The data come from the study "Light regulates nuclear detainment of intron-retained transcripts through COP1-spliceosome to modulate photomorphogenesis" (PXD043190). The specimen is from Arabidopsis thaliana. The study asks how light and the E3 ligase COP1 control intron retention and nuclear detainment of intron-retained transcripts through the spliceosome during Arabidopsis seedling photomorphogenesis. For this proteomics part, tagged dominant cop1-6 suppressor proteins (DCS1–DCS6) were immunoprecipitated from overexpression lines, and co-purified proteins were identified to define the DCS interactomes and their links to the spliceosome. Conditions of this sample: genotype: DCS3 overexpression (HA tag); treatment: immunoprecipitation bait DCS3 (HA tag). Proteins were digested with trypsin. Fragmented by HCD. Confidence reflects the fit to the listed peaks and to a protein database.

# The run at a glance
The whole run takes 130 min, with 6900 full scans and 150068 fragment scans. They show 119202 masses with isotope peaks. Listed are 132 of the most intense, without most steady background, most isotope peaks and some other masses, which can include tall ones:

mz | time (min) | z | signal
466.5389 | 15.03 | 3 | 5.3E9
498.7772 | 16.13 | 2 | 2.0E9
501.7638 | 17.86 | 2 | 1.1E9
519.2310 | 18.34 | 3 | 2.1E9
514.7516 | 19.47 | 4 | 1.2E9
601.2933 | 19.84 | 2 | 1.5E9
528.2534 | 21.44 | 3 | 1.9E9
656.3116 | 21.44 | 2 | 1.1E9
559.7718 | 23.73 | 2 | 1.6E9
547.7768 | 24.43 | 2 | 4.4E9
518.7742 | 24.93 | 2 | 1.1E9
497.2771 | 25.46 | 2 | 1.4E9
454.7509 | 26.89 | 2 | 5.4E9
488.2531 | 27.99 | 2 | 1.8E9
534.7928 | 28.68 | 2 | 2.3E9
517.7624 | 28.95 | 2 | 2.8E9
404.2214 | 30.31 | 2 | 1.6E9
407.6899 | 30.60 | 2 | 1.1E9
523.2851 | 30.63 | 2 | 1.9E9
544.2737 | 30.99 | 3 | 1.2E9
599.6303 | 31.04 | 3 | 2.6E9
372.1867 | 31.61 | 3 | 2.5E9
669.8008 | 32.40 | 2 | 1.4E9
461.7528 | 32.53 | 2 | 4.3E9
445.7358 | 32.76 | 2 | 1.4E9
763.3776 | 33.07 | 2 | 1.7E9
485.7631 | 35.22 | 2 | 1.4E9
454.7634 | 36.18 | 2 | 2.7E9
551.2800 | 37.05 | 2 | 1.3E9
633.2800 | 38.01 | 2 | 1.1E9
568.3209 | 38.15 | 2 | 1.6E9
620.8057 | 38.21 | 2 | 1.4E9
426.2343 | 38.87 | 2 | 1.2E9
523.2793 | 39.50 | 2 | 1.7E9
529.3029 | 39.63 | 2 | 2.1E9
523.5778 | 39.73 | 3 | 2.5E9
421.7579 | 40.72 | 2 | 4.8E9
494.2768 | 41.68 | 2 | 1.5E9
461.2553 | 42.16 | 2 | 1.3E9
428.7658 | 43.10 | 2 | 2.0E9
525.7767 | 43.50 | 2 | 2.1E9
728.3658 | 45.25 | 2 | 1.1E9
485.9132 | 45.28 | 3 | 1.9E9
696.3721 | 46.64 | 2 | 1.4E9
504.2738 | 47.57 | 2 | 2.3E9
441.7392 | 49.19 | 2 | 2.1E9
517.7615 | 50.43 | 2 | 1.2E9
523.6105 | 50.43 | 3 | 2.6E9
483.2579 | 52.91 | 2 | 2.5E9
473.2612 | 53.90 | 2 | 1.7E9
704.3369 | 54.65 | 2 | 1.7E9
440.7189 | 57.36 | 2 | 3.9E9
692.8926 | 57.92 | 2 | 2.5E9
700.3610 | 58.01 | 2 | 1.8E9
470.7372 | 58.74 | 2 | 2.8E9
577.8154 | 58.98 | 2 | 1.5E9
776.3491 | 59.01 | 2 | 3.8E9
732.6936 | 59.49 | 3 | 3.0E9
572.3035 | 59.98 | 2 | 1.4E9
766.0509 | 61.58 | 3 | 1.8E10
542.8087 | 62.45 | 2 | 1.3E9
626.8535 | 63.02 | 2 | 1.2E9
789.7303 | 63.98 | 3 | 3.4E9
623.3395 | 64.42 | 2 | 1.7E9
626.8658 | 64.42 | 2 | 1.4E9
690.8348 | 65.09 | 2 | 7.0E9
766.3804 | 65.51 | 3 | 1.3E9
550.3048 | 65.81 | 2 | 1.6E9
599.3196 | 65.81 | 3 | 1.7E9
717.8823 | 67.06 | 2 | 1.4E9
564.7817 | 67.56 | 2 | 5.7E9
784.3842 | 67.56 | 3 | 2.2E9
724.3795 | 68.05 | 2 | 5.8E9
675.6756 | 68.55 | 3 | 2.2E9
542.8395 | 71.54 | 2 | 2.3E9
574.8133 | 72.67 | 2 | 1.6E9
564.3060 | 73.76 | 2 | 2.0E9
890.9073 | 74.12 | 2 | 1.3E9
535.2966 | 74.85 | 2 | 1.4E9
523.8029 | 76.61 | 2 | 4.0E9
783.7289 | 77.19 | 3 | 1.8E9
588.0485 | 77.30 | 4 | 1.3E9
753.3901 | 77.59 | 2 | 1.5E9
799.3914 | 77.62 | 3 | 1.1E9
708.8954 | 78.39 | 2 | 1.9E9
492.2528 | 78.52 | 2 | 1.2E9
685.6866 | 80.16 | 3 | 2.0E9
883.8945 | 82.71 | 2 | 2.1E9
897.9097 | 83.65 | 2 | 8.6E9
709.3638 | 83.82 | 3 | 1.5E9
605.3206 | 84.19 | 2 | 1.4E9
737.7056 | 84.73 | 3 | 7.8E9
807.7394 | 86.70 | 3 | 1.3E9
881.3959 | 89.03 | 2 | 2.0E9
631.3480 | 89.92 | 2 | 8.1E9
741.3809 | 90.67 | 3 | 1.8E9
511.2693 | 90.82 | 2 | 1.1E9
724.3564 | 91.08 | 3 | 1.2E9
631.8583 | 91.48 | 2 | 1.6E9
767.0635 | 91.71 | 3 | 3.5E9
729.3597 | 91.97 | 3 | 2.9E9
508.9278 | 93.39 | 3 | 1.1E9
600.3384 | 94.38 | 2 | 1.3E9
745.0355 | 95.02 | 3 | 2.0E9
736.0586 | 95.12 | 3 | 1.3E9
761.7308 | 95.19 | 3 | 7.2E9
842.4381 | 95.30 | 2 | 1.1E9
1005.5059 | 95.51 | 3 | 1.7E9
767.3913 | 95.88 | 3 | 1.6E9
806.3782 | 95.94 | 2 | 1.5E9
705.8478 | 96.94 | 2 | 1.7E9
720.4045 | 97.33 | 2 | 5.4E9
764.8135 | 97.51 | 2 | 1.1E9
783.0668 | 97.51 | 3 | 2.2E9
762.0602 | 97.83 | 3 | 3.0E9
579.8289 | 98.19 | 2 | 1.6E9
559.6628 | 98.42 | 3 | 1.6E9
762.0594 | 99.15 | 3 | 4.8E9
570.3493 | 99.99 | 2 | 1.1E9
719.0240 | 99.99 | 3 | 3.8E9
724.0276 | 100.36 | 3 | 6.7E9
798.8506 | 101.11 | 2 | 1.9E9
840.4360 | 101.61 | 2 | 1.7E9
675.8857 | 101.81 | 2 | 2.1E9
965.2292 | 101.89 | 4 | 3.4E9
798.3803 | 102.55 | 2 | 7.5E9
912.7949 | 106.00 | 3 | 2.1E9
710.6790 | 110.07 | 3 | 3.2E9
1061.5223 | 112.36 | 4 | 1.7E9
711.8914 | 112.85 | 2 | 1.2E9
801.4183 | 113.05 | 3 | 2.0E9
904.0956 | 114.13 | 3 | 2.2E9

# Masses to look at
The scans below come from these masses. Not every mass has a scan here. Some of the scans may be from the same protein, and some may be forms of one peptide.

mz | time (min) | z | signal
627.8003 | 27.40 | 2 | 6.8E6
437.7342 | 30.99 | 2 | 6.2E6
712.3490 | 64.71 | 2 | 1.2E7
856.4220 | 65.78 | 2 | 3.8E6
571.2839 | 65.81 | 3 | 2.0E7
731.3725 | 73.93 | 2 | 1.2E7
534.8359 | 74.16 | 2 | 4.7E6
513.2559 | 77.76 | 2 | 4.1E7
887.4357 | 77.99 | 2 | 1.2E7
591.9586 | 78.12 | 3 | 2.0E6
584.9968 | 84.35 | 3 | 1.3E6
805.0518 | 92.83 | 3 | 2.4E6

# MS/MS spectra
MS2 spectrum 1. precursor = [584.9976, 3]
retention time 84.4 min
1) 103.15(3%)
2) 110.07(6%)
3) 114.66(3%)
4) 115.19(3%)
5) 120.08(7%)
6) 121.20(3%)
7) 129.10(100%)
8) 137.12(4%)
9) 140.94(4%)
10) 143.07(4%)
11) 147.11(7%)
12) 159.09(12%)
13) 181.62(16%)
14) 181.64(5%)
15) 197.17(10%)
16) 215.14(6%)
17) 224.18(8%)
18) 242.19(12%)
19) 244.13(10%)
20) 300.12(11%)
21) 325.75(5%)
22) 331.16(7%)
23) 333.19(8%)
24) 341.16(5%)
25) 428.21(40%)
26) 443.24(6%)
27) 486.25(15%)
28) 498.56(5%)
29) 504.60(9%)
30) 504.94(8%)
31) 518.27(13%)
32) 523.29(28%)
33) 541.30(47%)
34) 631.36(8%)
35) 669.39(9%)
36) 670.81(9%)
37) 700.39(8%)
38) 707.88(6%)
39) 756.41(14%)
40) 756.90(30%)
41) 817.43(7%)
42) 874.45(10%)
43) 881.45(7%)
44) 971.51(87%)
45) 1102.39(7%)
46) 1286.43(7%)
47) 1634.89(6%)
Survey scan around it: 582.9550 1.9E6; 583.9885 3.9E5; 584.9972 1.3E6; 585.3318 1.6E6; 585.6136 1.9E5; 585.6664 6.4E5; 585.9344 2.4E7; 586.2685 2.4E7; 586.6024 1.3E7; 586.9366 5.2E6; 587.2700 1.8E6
Peak labels: {"129.10": "y1-H2O", "147.11": "y1", "159.09": "immonium W", "224.18": "b2-H2O", "242.19": "b2", "244.13": "int(DK)", "300.12": "int(PSD)", "331.16": "int(SDK)", "333.19": "y2", "341.16": "int(PGW)", "428.21": "int(PSDK)", "486.25": "y8²⁺", "518.27": "y4", "523.29": "b5-H2O", "541.30": "b5", "631.36": "y5", "669.39": "b6", "707.88": "y12²⁺", "756.41": "y13²⁺", "817.43": "y6", "874.45": "y7", "971.51": "y8"}
Likeliest peptide: KLPSDKIPGWLGQWK
Confidence: 99%
Source protein: Multiple inositol polyphosphate phosphatase 1 (AT9943_LOCUS815, A0A7G2DS08)

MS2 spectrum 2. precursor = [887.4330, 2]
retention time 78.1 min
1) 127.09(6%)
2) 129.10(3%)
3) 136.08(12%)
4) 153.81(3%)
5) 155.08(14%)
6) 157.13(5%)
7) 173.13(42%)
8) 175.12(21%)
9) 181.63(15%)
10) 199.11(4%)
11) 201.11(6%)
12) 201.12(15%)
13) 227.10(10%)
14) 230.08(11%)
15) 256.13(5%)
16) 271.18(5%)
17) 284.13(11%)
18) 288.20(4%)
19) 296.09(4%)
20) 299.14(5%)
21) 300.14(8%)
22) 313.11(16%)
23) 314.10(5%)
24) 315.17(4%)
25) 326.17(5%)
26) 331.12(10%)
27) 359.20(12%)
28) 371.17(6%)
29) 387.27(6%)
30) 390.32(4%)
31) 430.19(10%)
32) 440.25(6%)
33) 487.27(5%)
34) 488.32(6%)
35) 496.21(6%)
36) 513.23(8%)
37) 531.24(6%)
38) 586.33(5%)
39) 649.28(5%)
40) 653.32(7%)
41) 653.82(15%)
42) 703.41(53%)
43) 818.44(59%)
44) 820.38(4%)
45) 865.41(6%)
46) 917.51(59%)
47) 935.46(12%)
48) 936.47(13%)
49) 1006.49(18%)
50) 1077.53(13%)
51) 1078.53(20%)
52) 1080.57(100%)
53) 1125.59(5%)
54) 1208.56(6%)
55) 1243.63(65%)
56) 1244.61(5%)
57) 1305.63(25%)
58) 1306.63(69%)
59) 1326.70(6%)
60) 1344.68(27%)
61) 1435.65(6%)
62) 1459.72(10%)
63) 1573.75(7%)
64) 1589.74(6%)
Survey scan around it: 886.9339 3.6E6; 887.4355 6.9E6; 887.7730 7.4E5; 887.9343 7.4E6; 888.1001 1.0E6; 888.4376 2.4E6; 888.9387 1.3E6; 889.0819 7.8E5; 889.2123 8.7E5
Peak labels: {"136.08": "immonium Y", "173.13": "a2", "175.12": "y1", "201.12": "b2", "230.08": "int(ND)", "271.18": "y2-NH3", "288.20": "y2", "313.11": "int(NDT-H2O)", "315.17": "b3", "331.12": "int(NDT)", "387.27": "y3", "430.19": "b4", "488.32": "y4", "513.23": "b5-H2O", "531.24": "b5", "703.41": "y6", "818.44": "y7", "917.51": "y8", "1080.57": "y9", "1243.63": "y10", "1344.68": "y11", "1459.72": "y12", "1573.75": "y13"}
Likeliest peptide: SLNDTYYVDSQTVLR
Confidence: 99%
Source protein: Phenylalanine--tRNA ligase, chloroplastic/mitochondrial (At3g58140, Q94K73)

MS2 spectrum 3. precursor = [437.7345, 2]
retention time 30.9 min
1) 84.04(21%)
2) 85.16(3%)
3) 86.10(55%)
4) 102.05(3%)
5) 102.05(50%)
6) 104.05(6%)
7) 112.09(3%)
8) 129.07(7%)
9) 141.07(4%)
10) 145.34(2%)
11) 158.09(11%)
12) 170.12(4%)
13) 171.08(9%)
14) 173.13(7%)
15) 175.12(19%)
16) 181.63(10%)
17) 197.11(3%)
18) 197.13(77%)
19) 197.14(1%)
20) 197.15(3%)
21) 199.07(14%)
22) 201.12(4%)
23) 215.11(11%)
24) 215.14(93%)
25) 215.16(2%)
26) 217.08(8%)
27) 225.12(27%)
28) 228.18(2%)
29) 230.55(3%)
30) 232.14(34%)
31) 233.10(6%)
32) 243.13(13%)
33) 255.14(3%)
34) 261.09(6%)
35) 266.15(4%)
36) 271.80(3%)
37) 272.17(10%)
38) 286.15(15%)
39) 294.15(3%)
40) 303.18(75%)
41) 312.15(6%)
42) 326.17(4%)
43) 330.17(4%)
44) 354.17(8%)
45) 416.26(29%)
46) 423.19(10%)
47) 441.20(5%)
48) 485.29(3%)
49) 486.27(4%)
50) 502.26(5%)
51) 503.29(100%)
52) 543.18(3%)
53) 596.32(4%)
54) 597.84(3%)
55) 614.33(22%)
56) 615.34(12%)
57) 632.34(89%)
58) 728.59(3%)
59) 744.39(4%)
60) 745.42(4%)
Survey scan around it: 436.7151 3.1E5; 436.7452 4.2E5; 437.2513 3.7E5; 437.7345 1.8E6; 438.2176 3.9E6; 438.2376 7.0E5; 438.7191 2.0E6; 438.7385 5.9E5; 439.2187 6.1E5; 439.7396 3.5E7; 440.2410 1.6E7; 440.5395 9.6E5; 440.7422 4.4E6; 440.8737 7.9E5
Peak labels: {"84.04": "immonium E-H2O", "86.10": "immonium L/I", "102.05": "a1", "112.09": "immonium R-NH3", "129.07": "int(AG)", "158.09": "y1-NH3", "173.13": "int(SL-CO)", "175.12": "y1", "199.07": "int(ES-H2O)", "201.12": "int(SL)", "215.11": "y2-NH3", "215.14": "a2", "217.08": "int(ES)", "225.12": "b2-H2O", "232.14": "y2", "243.13": "b2", "286.15": "y3-NH3", "303.18": "y3", "312.15": "int(LES-H2O)", "330.17": "int(LES)", "354.17": "b3-H2O", "416.26": "y4", "441.20": "b4-H2O", "485.29": "y5-H2O", "486.27": "y5-NH3", "503.29": "y5", "614.33": "y6-H2O", "632.34": "y6", "745.42": "y7"}
Likeliest peptide: ELESLAGR
Confidence: 99%
Source protein: Multiple inositol polyphosphate phosphatase 1 (AT9943_LOCUS815, A0A7G2DS08)

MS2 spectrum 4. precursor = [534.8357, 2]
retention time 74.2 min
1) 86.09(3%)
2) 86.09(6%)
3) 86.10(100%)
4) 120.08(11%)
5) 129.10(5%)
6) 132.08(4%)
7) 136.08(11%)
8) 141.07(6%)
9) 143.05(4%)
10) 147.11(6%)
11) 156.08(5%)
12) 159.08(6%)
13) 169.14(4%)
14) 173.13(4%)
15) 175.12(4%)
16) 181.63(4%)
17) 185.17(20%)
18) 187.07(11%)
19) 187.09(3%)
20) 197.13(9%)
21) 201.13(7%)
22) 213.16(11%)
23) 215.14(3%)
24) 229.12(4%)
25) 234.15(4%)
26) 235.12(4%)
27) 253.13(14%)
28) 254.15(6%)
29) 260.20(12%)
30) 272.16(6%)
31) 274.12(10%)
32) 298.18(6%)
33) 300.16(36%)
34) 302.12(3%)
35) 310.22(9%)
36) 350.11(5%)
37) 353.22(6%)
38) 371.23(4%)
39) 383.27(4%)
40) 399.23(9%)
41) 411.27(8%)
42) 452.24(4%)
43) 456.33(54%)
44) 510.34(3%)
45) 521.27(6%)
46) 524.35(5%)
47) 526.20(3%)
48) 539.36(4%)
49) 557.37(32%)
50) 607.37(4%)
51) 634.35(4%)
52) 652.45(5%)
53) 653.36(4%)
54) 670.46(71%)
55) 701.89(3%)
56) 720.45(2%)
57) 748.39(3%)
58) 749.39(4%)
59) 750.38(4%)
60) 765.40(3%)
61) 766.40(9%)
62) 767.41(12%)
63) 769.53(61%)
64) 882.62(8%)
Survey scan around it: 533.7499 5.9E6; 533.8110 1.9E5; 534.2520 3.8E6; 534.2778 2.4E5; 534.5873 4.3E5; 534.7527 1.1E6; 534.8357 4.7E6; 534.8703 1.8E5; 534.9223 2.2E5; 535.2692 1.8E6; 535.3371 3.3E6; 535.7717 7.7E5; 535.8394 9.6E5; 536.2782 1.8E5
Peak labels: {"86.10": "immonium L/I", "129.10": "y1-H2O", "147.11": "y1", "159.08": "a2", "169.14": "int(PV-CO)", "185.17": "int(IV-CO)", "187.07": "b2", "197.13": "int(PV)", "201.13": "int(DI-CO)", "213.16": "int(IV)", "215.14": "int(IT)", "229.12": "int(DI)", "260.20": "y2", "272.16": "a3", "298.18": "int(TPV)", "300.16": "b3", "310.22": "int(PVI)", "371.23": "a4", "399.23": "b4", "411.27": "int(VITP)", "456.33": "y4", "539.36": "y5-H2O", "557.37": "y5", "652.45": "y6-H2O", "670.46": "y6", "769.53": "y7", "882.62": "y8"}
Likeliest peptide: ADIVITPVIK
Confidence: 99%
Source protein: Metallo-hydrolase/oxidoreductase superfamily protein (T3M22.5, Q9C535)

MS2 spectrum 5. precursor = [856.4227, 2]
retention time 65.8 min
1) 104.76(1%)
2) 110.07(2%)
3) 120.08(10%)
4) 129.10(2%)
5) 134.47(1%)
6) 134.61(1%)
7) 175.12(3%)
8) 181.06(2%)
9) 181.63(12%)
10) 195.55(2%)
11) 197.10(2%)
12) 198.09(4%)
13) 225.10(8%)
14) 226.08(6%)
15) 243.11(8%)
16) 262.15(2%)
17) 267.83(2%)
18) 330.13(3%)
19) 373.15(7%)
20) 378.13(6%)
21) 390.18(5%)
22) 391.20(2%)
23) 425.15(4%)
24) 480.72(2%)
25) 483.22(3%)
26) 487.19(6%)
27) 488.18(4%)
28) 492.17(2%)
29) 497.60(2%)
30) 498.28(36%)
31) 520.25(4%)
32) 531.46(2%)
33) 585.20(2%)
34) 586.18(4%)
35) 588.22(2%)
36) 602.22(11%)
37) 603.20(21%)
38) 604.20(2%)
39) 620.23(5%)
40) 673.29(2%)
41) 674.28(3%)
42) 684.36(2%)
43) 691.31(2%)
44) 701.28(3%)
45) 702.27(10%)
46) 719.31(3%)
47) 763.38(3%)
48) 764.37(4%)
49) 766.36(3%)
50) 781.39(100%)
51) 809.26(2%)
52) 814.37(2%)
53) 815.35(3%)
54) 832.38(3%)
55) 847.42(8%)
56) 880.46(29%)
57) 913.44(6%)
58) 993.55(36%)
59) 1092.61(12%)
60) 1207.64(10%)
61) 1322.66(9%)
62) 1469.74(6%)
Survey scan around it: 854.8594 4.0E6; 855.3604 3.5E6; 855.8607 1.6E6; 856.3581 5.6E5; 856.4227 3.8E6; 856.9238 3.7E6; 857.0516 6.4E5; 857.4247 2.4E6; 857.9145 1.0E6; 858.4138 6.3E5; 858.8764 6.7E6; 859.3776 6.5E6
Peak labels: {"110.07": "immonium H", "120.08": "immonium F", "175.12": "y1", "225.10": "b2-H2O", "226.08": "b2-NH3", "243.11": "b2", "262.15": "y2", "330.13": "int(DDV)", "373.15": "b3-NH3", "378.13": "int(FDD)", "390.18": "b3", "391.20": "y7²⁺", "487.19": "b4-H2O", "488.18": "b4-NH3", "492.17": "int(NFDD)", "498.28": "y4", "520.25": "int(PADHV)", "602.22": "b5-H2O", "603.20": "b5-NH3", "620.23": "b5", "701.28": "b6-H2O", "702.27": "b6-NH3", "763.38": "y7-H2O", "764.37": "y7-NH3", "781.39": "y7", "814.37": "b7-H2O", "815.35": "b7-NH3", "832.38": "b7", "847.42": "precursor-H2O²⁺", "880.46": "y8", "913.44": "b8-H2O", "993.55": "y9", "1092.61": "y10", "1207.64": "y11", "1322.66": "y12", "1469.74": "y13"}
Likeliest peptide: QNFDDVLVPADHVSR
Confidence: 99%
Source protein: Phenylalanine--tRNA ligase, chloroplastic/mitochondrial (At3g58140, Q94K73)

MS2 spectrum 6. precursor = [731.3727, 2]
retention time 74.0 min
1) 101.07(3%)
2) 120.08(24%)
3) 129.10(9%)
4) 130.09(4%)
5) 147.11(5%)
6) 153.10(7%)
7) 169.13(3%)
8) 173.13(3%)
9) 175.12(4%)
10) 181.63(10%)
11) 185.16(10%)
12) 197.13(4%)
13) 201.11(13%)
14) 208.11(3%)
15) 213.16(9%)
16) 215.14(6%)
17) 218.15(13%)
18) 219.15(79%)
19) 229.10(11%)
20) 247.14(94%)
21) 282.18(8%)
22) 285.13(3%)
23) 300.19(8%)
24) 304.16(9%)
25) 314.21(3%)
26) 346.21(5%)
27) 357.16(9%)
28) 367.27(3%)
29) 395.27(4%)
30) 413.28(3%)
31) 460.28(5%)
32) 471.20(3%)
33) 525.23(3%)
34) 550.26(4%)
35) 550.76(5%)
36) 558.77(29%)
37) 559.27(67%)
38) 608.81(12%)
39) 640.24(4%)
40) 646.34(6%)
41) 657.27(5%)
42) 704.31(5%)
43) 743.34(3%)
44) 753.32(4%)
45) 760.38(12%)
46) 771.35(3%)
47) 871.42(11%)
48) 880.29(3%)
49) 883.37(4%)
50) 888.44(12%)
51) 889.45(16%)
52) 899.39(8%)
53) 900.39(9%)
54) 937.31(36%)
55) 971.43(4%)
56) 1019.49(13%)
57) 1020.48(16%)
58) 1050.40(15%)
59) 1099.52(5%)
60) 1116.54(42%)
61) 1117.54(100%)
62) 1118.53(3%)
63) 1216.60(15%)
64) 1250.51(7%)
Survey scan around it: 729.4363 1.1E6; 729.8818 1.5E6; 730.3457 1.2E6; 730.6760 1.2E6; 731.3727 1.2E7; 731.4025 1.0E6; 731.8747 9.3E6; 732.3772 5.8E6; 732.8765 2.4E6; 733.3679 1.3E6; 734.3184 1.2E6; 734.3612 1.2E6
Peak labels: {"101.07": "immonium Q", "120.08": "immonium F", "129.10": "y1-H2O", "130.09": "y1-NH3", "147.11": "y1", "169.13": "int(VP-CO)", "197.13": "int(VP)", "201.11": "int(PM-CO)", "218.15": "y2", "219.15": "a2", "229.10": "int(PM)", "247.14": "b2", "346.21": "b3", "357.16": "int(PMQ)", "460.28": "y4", "471.20": "int(PMQN)", "550.26": "y10-NH3²⁺", "550.76": "y10-NH3²⁺ isotope", "558.77": "y10²⁺", "646.34": "y6", "657.27": "int(PMQNGE)", "760.38": "y7", "871.42": "y8-NH3", "888.44": "y8", "1019.49": "y9", "1020.48": "y9 isotope", "1099.52": "y10-NH3", "1116.54": "y10"}
Likeliest peptide: FVVPMQNGELEAK
Confidence: 99%
Source protein: Metallo-hydrolase/oxidoreductase superfamily protein (T3M22.5, Q9C535)

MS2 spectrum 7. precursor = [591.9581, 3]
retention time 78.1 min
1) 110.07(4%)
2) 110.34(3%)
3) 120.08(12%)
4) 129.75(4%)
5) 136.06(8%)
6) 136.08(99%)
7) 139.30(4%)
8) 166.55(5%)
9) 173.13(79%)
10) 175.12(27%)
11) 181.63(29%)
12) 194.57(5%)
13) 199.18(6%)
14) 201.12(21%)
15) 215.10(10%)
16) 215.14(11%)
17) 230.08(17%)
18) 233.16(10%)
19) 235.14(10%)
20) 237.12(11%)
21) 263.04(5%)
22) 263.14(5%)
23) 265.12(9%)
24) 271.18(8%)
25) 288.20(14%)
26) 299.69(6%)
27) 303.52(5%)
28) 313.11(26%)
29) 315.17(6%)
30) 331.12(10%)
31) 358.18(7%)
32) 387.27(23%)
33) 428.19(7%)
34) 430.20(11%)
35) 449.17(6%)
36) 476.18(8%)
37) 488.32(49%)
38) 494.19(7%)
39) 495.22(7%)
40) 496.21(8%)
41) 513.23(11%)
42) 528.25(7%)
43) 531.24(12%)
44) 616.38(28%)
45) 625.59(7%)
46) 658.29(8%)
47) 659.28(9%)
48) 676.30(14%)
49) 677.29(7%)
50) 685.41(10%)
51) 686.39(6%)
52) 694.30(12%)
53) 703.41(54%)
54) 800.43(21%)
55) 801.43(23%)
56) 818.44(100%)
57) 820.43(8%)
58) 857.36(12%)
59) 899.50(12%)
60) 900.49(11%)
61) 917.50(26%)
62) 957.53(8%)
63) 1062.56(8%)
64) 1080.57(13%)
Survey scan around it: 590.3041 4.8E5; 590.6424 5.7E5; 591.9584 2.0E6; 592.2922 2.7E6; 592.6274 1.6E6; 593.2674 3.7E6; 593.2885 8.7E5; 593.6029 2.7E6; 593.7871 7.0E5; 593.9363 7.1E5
Same neutral mass as scan 2, in a different charge state and at about the same time. The peaks in common include that scan's y1, y2, y3, y4, y6, y7, y8 and y9.
Peak labels: {"136.08": "immonium Y", "173.13": "a2", "175.12": "y1", "201.12": "b2", "215.10": "int(VD)", "230.08": "int(ND)", "235.14": "int(YV-CO)", "237.12": "int(TY-CO)", "263.14": "int(YV)", "265.12": "int(TY)", "271.18": "y2-NH3", "288.20": "y2", "299.69": "y5-H2O²⁺", "313.11": "int(NDT-H2O)", "315.17": "b3", "331.12": "int(NDT)", "387.27": "y3", "430.20": "b4", "488.32": "y4", "494.19": "int(NDTY)", "513.23": "b5-H2O", "531.24": "b5", "616.38": "y5", "676.30": "b6-H2O", "686.39": "y6-NH3", "694.30": "b6", "703.41": "y6", "800.43": "y7-H2O", "818.44": "y7", "857.36": "b7", "899.50": "y8-H2O", "917.50": "y8", "1062.56": "y9-H2O", "1080.57": "y9"}
Likeliest peptide: SLNDTYYVDSQTVLR
Confidence: 99%
Source protein: Phenylalanine--tRNA ligase, chloroplastic/mitochondrial (At3g58140, Q94K73)

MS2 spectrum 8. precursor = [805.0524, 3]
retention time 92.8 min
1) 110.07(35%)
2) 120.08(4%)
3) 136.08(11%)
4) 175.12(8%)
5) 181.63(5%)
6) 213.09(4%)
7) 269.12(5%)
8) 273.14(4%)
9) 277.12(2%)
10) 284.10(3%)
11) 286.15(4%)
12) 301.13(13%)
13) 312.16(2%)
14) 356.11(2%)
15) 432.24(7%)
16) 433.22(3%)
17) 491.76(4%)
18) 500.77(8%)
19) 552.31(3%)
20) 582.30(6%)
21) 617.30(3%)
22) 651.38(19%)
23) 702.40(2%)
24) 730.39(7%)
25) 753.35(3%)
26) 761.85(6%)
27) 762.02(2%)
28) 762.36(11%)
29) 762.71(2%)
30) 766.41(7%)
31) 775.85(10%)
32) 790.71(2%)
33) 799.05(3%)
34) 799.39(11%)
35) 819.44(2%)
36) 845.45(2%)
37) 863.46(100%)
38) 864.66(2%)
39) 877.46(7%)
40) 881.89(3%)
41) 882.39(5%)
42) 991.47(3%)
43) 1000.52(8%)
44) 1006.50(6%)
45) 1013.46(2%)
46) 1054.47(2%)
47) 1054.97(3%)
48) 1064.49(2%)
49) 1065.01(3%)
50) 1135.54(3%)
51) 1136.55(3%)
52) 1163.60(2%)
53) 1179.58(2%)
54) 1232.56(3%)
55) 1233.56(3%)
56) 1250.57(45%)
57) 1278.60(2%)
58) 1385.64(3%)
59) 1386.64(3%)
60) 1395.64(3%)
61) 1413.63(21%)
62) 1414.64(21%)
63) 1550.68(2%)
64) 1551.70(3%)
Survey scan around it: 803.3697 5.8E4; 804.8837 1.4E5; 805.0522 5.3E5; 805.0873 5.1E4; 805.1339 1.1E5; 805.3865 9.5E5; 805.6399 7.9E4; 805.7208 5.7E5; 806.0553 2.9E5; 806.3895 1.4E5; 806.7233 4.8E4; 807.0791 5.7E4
Peak labels: {"110.07": "immonium H", "120.08": "immonium F", "136.08": "immonium Y", "175.12": "y1", "213.09": "int(PD)", "269.12": "b2-NH3", "273.14": "int(YH-CO)", "277.12": "int(FE)", "286.15": "b2", "301.13": "int(YH)", "312.16": "int(PDV)", "432.24": "y7²⁺", "433.22": "b3", "491.76": "y8-H2O²⁺", "500.77": "y8²⁺", "552.31": "y4", "582.30": "y9²⁺", "617.30": "b5", "651.38": "y5", "702.40": "a6", "730.39": "b6", "766.41": "y6", "775.85": "b12²⁺", "799.05": "precursor-H2O³⁺", "799.39": "precursor-NH3³⁺", "845.45": "y7-H2O", "863.46": "y7", "877.46": "b7", "881.89": "b14²⁺", "882.39": "b14²⁺ isotope", "1000.52": "y8", "1006.50": "b8", "1054.47": "b17-H2O²⁺", "1054.97": "b17-NH3²⁺", "1135.54": "b9", "1136.55": "b9 isotope", "1163.60": "y9", "1232.56": "b10-H2O", "1233.56": "b10-H2O isotope", "1250.57": "b10", "1385.64": "a11", "1386.64": "a11 isotope", "1413.63": "b11", "1414.64": "b11 isotope", "1550.68": "b12", "1551.70": "b12 isotope"}
Likeliest peptide: ERFPSLFEEDYHPDVYTIR
Confidence: 99%
Source protein: Multiple inositol polyphosphate phosphatase 1 (AT9943_LOCUS815, A0A7G2DS08)

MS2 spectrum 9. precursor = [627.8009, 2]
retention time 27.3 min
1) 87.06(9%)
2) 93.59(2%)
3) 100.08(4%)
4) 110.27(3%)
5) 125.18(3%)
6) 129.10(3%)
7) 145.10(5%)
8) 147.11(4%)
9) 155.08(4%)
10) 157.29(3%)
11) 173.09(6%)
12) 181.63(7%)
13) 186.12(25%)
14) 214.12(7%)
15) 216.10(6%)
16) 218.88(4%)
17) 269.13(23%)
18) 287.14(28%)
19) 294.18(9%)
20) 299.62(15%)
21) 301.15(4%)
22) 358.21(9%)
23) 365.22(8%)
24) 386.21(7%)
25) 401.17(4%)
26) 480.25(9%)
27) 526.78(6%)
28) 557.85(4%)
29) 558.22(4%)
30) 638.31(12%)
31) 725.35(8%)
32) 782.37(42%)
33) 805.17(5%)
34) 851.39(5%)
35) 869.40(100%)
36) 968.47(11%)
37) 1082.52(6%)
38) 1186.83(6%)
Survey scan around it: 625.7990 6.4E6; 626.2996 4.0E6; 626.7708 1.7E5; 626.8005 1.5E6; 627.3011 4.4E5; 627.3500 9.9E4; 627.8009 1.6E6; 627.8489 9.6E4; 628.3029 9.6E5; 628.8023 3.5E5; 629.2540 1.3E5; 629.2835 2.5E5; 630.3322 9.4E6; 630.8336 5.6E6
Peak labels: {"87.06": "immonium N", "129.10": "y1-H2O", "145.10": "a2", "147.11": "y1", "155.08": "b2-H2O", "173.09": "b2", "186.12": "int(NV-CO)", "214.12": "int(NV)", "216.10": "int(TN)", "269.13": "b3-H2O", "287.14": "b3", "294.18": "y2", "301.15": "int(NVS)", "358.21": "a4", "365.22": "y3", "386.21": "b4", "480.25": "y4", "638.31": "y6", "725.35": "y7", "782.37": "y8", "851.39": "y9-H2O", "869.40": "y9", "968.47": "y10", "1082.52": "y11"}
Likeliest peptide: ATNVSGSGTDAFK
Confidence: 99%
Source protein: Metallo-hydrolase/oxidoreductase superfamily protein (T3M22.5, Q9C535)

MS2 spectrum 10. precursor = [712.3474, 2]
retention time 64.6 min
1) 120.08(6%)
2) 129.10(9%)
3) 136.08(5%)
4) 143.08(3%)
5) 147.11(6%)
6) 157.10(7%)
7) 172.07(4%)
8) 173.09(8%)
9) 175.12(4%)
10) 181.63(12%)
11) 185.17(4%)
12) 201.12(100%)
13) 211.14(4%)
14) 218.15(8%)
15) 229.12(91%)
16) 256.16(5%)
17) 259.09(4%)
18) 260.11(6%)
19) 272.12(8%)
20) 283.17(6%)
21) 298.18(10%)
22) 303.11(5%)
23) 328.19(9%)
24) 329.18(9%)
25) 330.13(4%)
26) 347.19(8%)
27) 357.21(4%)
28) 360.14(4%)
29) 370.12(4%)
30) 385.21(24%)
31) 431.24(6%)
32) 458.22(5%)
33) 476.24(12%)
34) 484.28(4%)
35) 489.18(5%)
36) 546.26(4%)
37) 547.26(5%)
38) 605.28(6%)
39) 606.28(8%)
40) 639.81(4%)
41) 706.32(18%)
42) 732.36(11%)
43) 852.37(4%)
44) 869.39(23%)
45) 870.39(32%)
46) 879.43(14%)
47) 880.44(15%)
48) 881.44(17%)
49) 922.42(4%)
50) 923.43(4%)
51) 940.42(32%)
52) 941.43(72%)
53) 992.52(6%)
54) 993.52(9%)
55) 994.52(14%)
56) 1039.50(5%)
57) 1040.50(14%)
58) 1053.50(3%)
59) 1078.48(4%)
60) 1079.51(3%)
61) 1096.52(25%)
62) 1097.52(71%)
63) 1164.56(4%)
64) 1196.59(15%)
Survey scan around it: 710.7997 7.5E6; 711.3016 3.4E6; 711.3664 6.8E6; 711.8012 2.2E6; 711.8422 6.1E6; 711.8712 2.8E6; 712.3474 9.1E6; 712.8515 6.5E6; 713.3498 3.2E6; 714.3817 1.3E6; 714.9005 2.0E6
Peak labels: {"129.10": "y1-H2O", "136.08": "immonium Y", "147.11": "y1", "157.10": "int(VG)", "201.12": "a2", "218.15": "y2", "229.12": "b2", "256.16": "int(VGV)", "259.09": "int(EE)", "328.19": "b3", "329.18": "y3-H2O", "330.13": "int(EEA)", "347.19": "y3", "357.21": "a4", "360.14": "int(TEE)", "385.21": "b4", "458.22": "y4-H2O", "476.24": "y4", "484.28": "b5", "489.18": "int(TEEE)", "605.28": "y5", "706.32": "y6", "852.37": "y7-NH3", "869.39": "y7", "922.42": "y8-H2O", "940.42": "y8", "1039.50": "y9", "1096.52": "y10"}
Likeliest peptide: DLVGVAYTEEEAK
Confidence: 99%
Source protein: Cytochrome c1 1, heme protein, mitochondrial (CYC1-1, Q9LK29) (or a close relative)
Probable co-eluting peptide: GNMQLFSVDQQR, charge 2, m/z 711.84; its peaks: b2 172.07, y1 175.12, b3 303.11, y3 431.24, y4 546.26, y6 732.36, y7 879.43, y8 992.52

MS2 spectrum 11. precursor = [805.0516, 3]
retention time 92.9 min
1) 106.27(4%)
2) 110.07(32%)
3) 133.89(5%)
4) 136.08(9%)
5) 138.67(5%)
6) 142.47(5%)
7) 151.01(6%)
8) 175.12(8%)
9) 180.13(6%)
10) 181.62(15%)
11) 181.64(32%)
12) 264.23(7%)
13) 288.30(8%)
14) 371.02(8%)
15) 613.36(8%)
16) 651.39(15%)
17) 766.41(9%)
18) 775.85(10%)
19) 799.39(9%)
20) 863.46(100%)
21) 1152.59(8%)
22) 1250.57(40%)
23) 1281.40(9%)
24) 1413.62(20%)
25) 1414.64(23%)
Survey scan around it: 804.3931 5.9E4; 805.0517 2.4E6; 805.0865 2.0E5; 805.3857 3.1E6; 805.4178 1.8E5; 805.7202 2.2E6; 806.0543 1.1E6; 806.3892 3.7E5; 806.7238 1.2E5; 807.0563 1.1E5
Same precursor as scan 8 and at about the same time. The peaks in common include scan 8's b10, b11, b12²⁺, y1, y5, y6 and y7.
Peak labels: {"110.07": "immonium H", "136.08": "immonium Y", "175.12": "y1", "651.39": "y5", "766.41": "y6", "775.85": "b12²⁺", "799.39": "precursor-NH3³⁺", "863.46": "y7", "1250.57": "b10", "1413.62": "b11", "1414.64": "b11 isotope"}
Likeliest peptide: ERFPSLFEEDYHPDVYTIR
Confidence: 90%
Source protein: Multiple inositol polyphosphate phosphatase 1 (AT9943_LOCUS815, A0A7G2DS08)

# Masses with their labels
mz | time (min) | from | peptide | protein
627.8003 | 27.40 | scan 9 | ATNVSGSGTDAFK | T3M22.5
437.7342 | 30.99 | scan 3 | ELESLAGR | Multiple inositol polyphosphate phosphatase 1 (A0A7G2DS08)
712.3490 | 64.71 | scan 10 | DLVGVAYTEEEAK | CYC1-1 (or a close relative)
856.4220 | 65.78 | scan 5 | QNFDDVLVPADHVSR | At3g58140
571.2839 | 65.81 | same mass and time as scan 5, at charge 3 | QNFDDVLVPADHVSR | At3g58140
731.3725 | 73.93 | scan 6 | FVVPMQNGELEAK | T3M22.5
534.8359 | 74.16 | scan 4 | ADIVITPVIK | T3M22.5
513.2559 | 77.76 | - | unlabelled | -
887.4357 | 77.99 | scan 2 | SLNDTYYVDSQTVLR | At3g58140
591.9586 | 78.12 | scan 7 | SLNDTYYVDSQTVLR | At3g58140
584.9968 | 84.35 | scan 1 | KLPSDKIPGWLGQWK | Multiple inositol polyphosphate phosphatase 1 (A0A7G2DS08)
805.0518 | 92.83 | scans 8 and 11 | ERFPSLFEEDYHPDVYTIR | Multiple inositol polyphosphate phosphatase 1 (A0A7G2DS08)

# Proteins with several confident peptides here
- Scans 1, 3, 8 and 11: 3 peptides of Multiple inositol polyphosphate phosphatase 1 (AT9943_LOCUS815, A0A7G2DS08). These scans cover residues 78-85, 97-111 and 140-158 of its 487 residues.
- Scans 2, 5 and 7: 2 peptides of Phenylalanine--tRNA ligase, chloroplastic/mitochondrial (At3g58140, Q94K73). These scans cover residues 130-159 of its 429 residues.
- Scans 4, 6 and 9: 3 peptides of Metallo-hydrolase/oxidoreductase superfamily protein (T3M22.5, Q9C535). These scans cover residues 74-86, 256-265 and 291-303 of its 350 residues.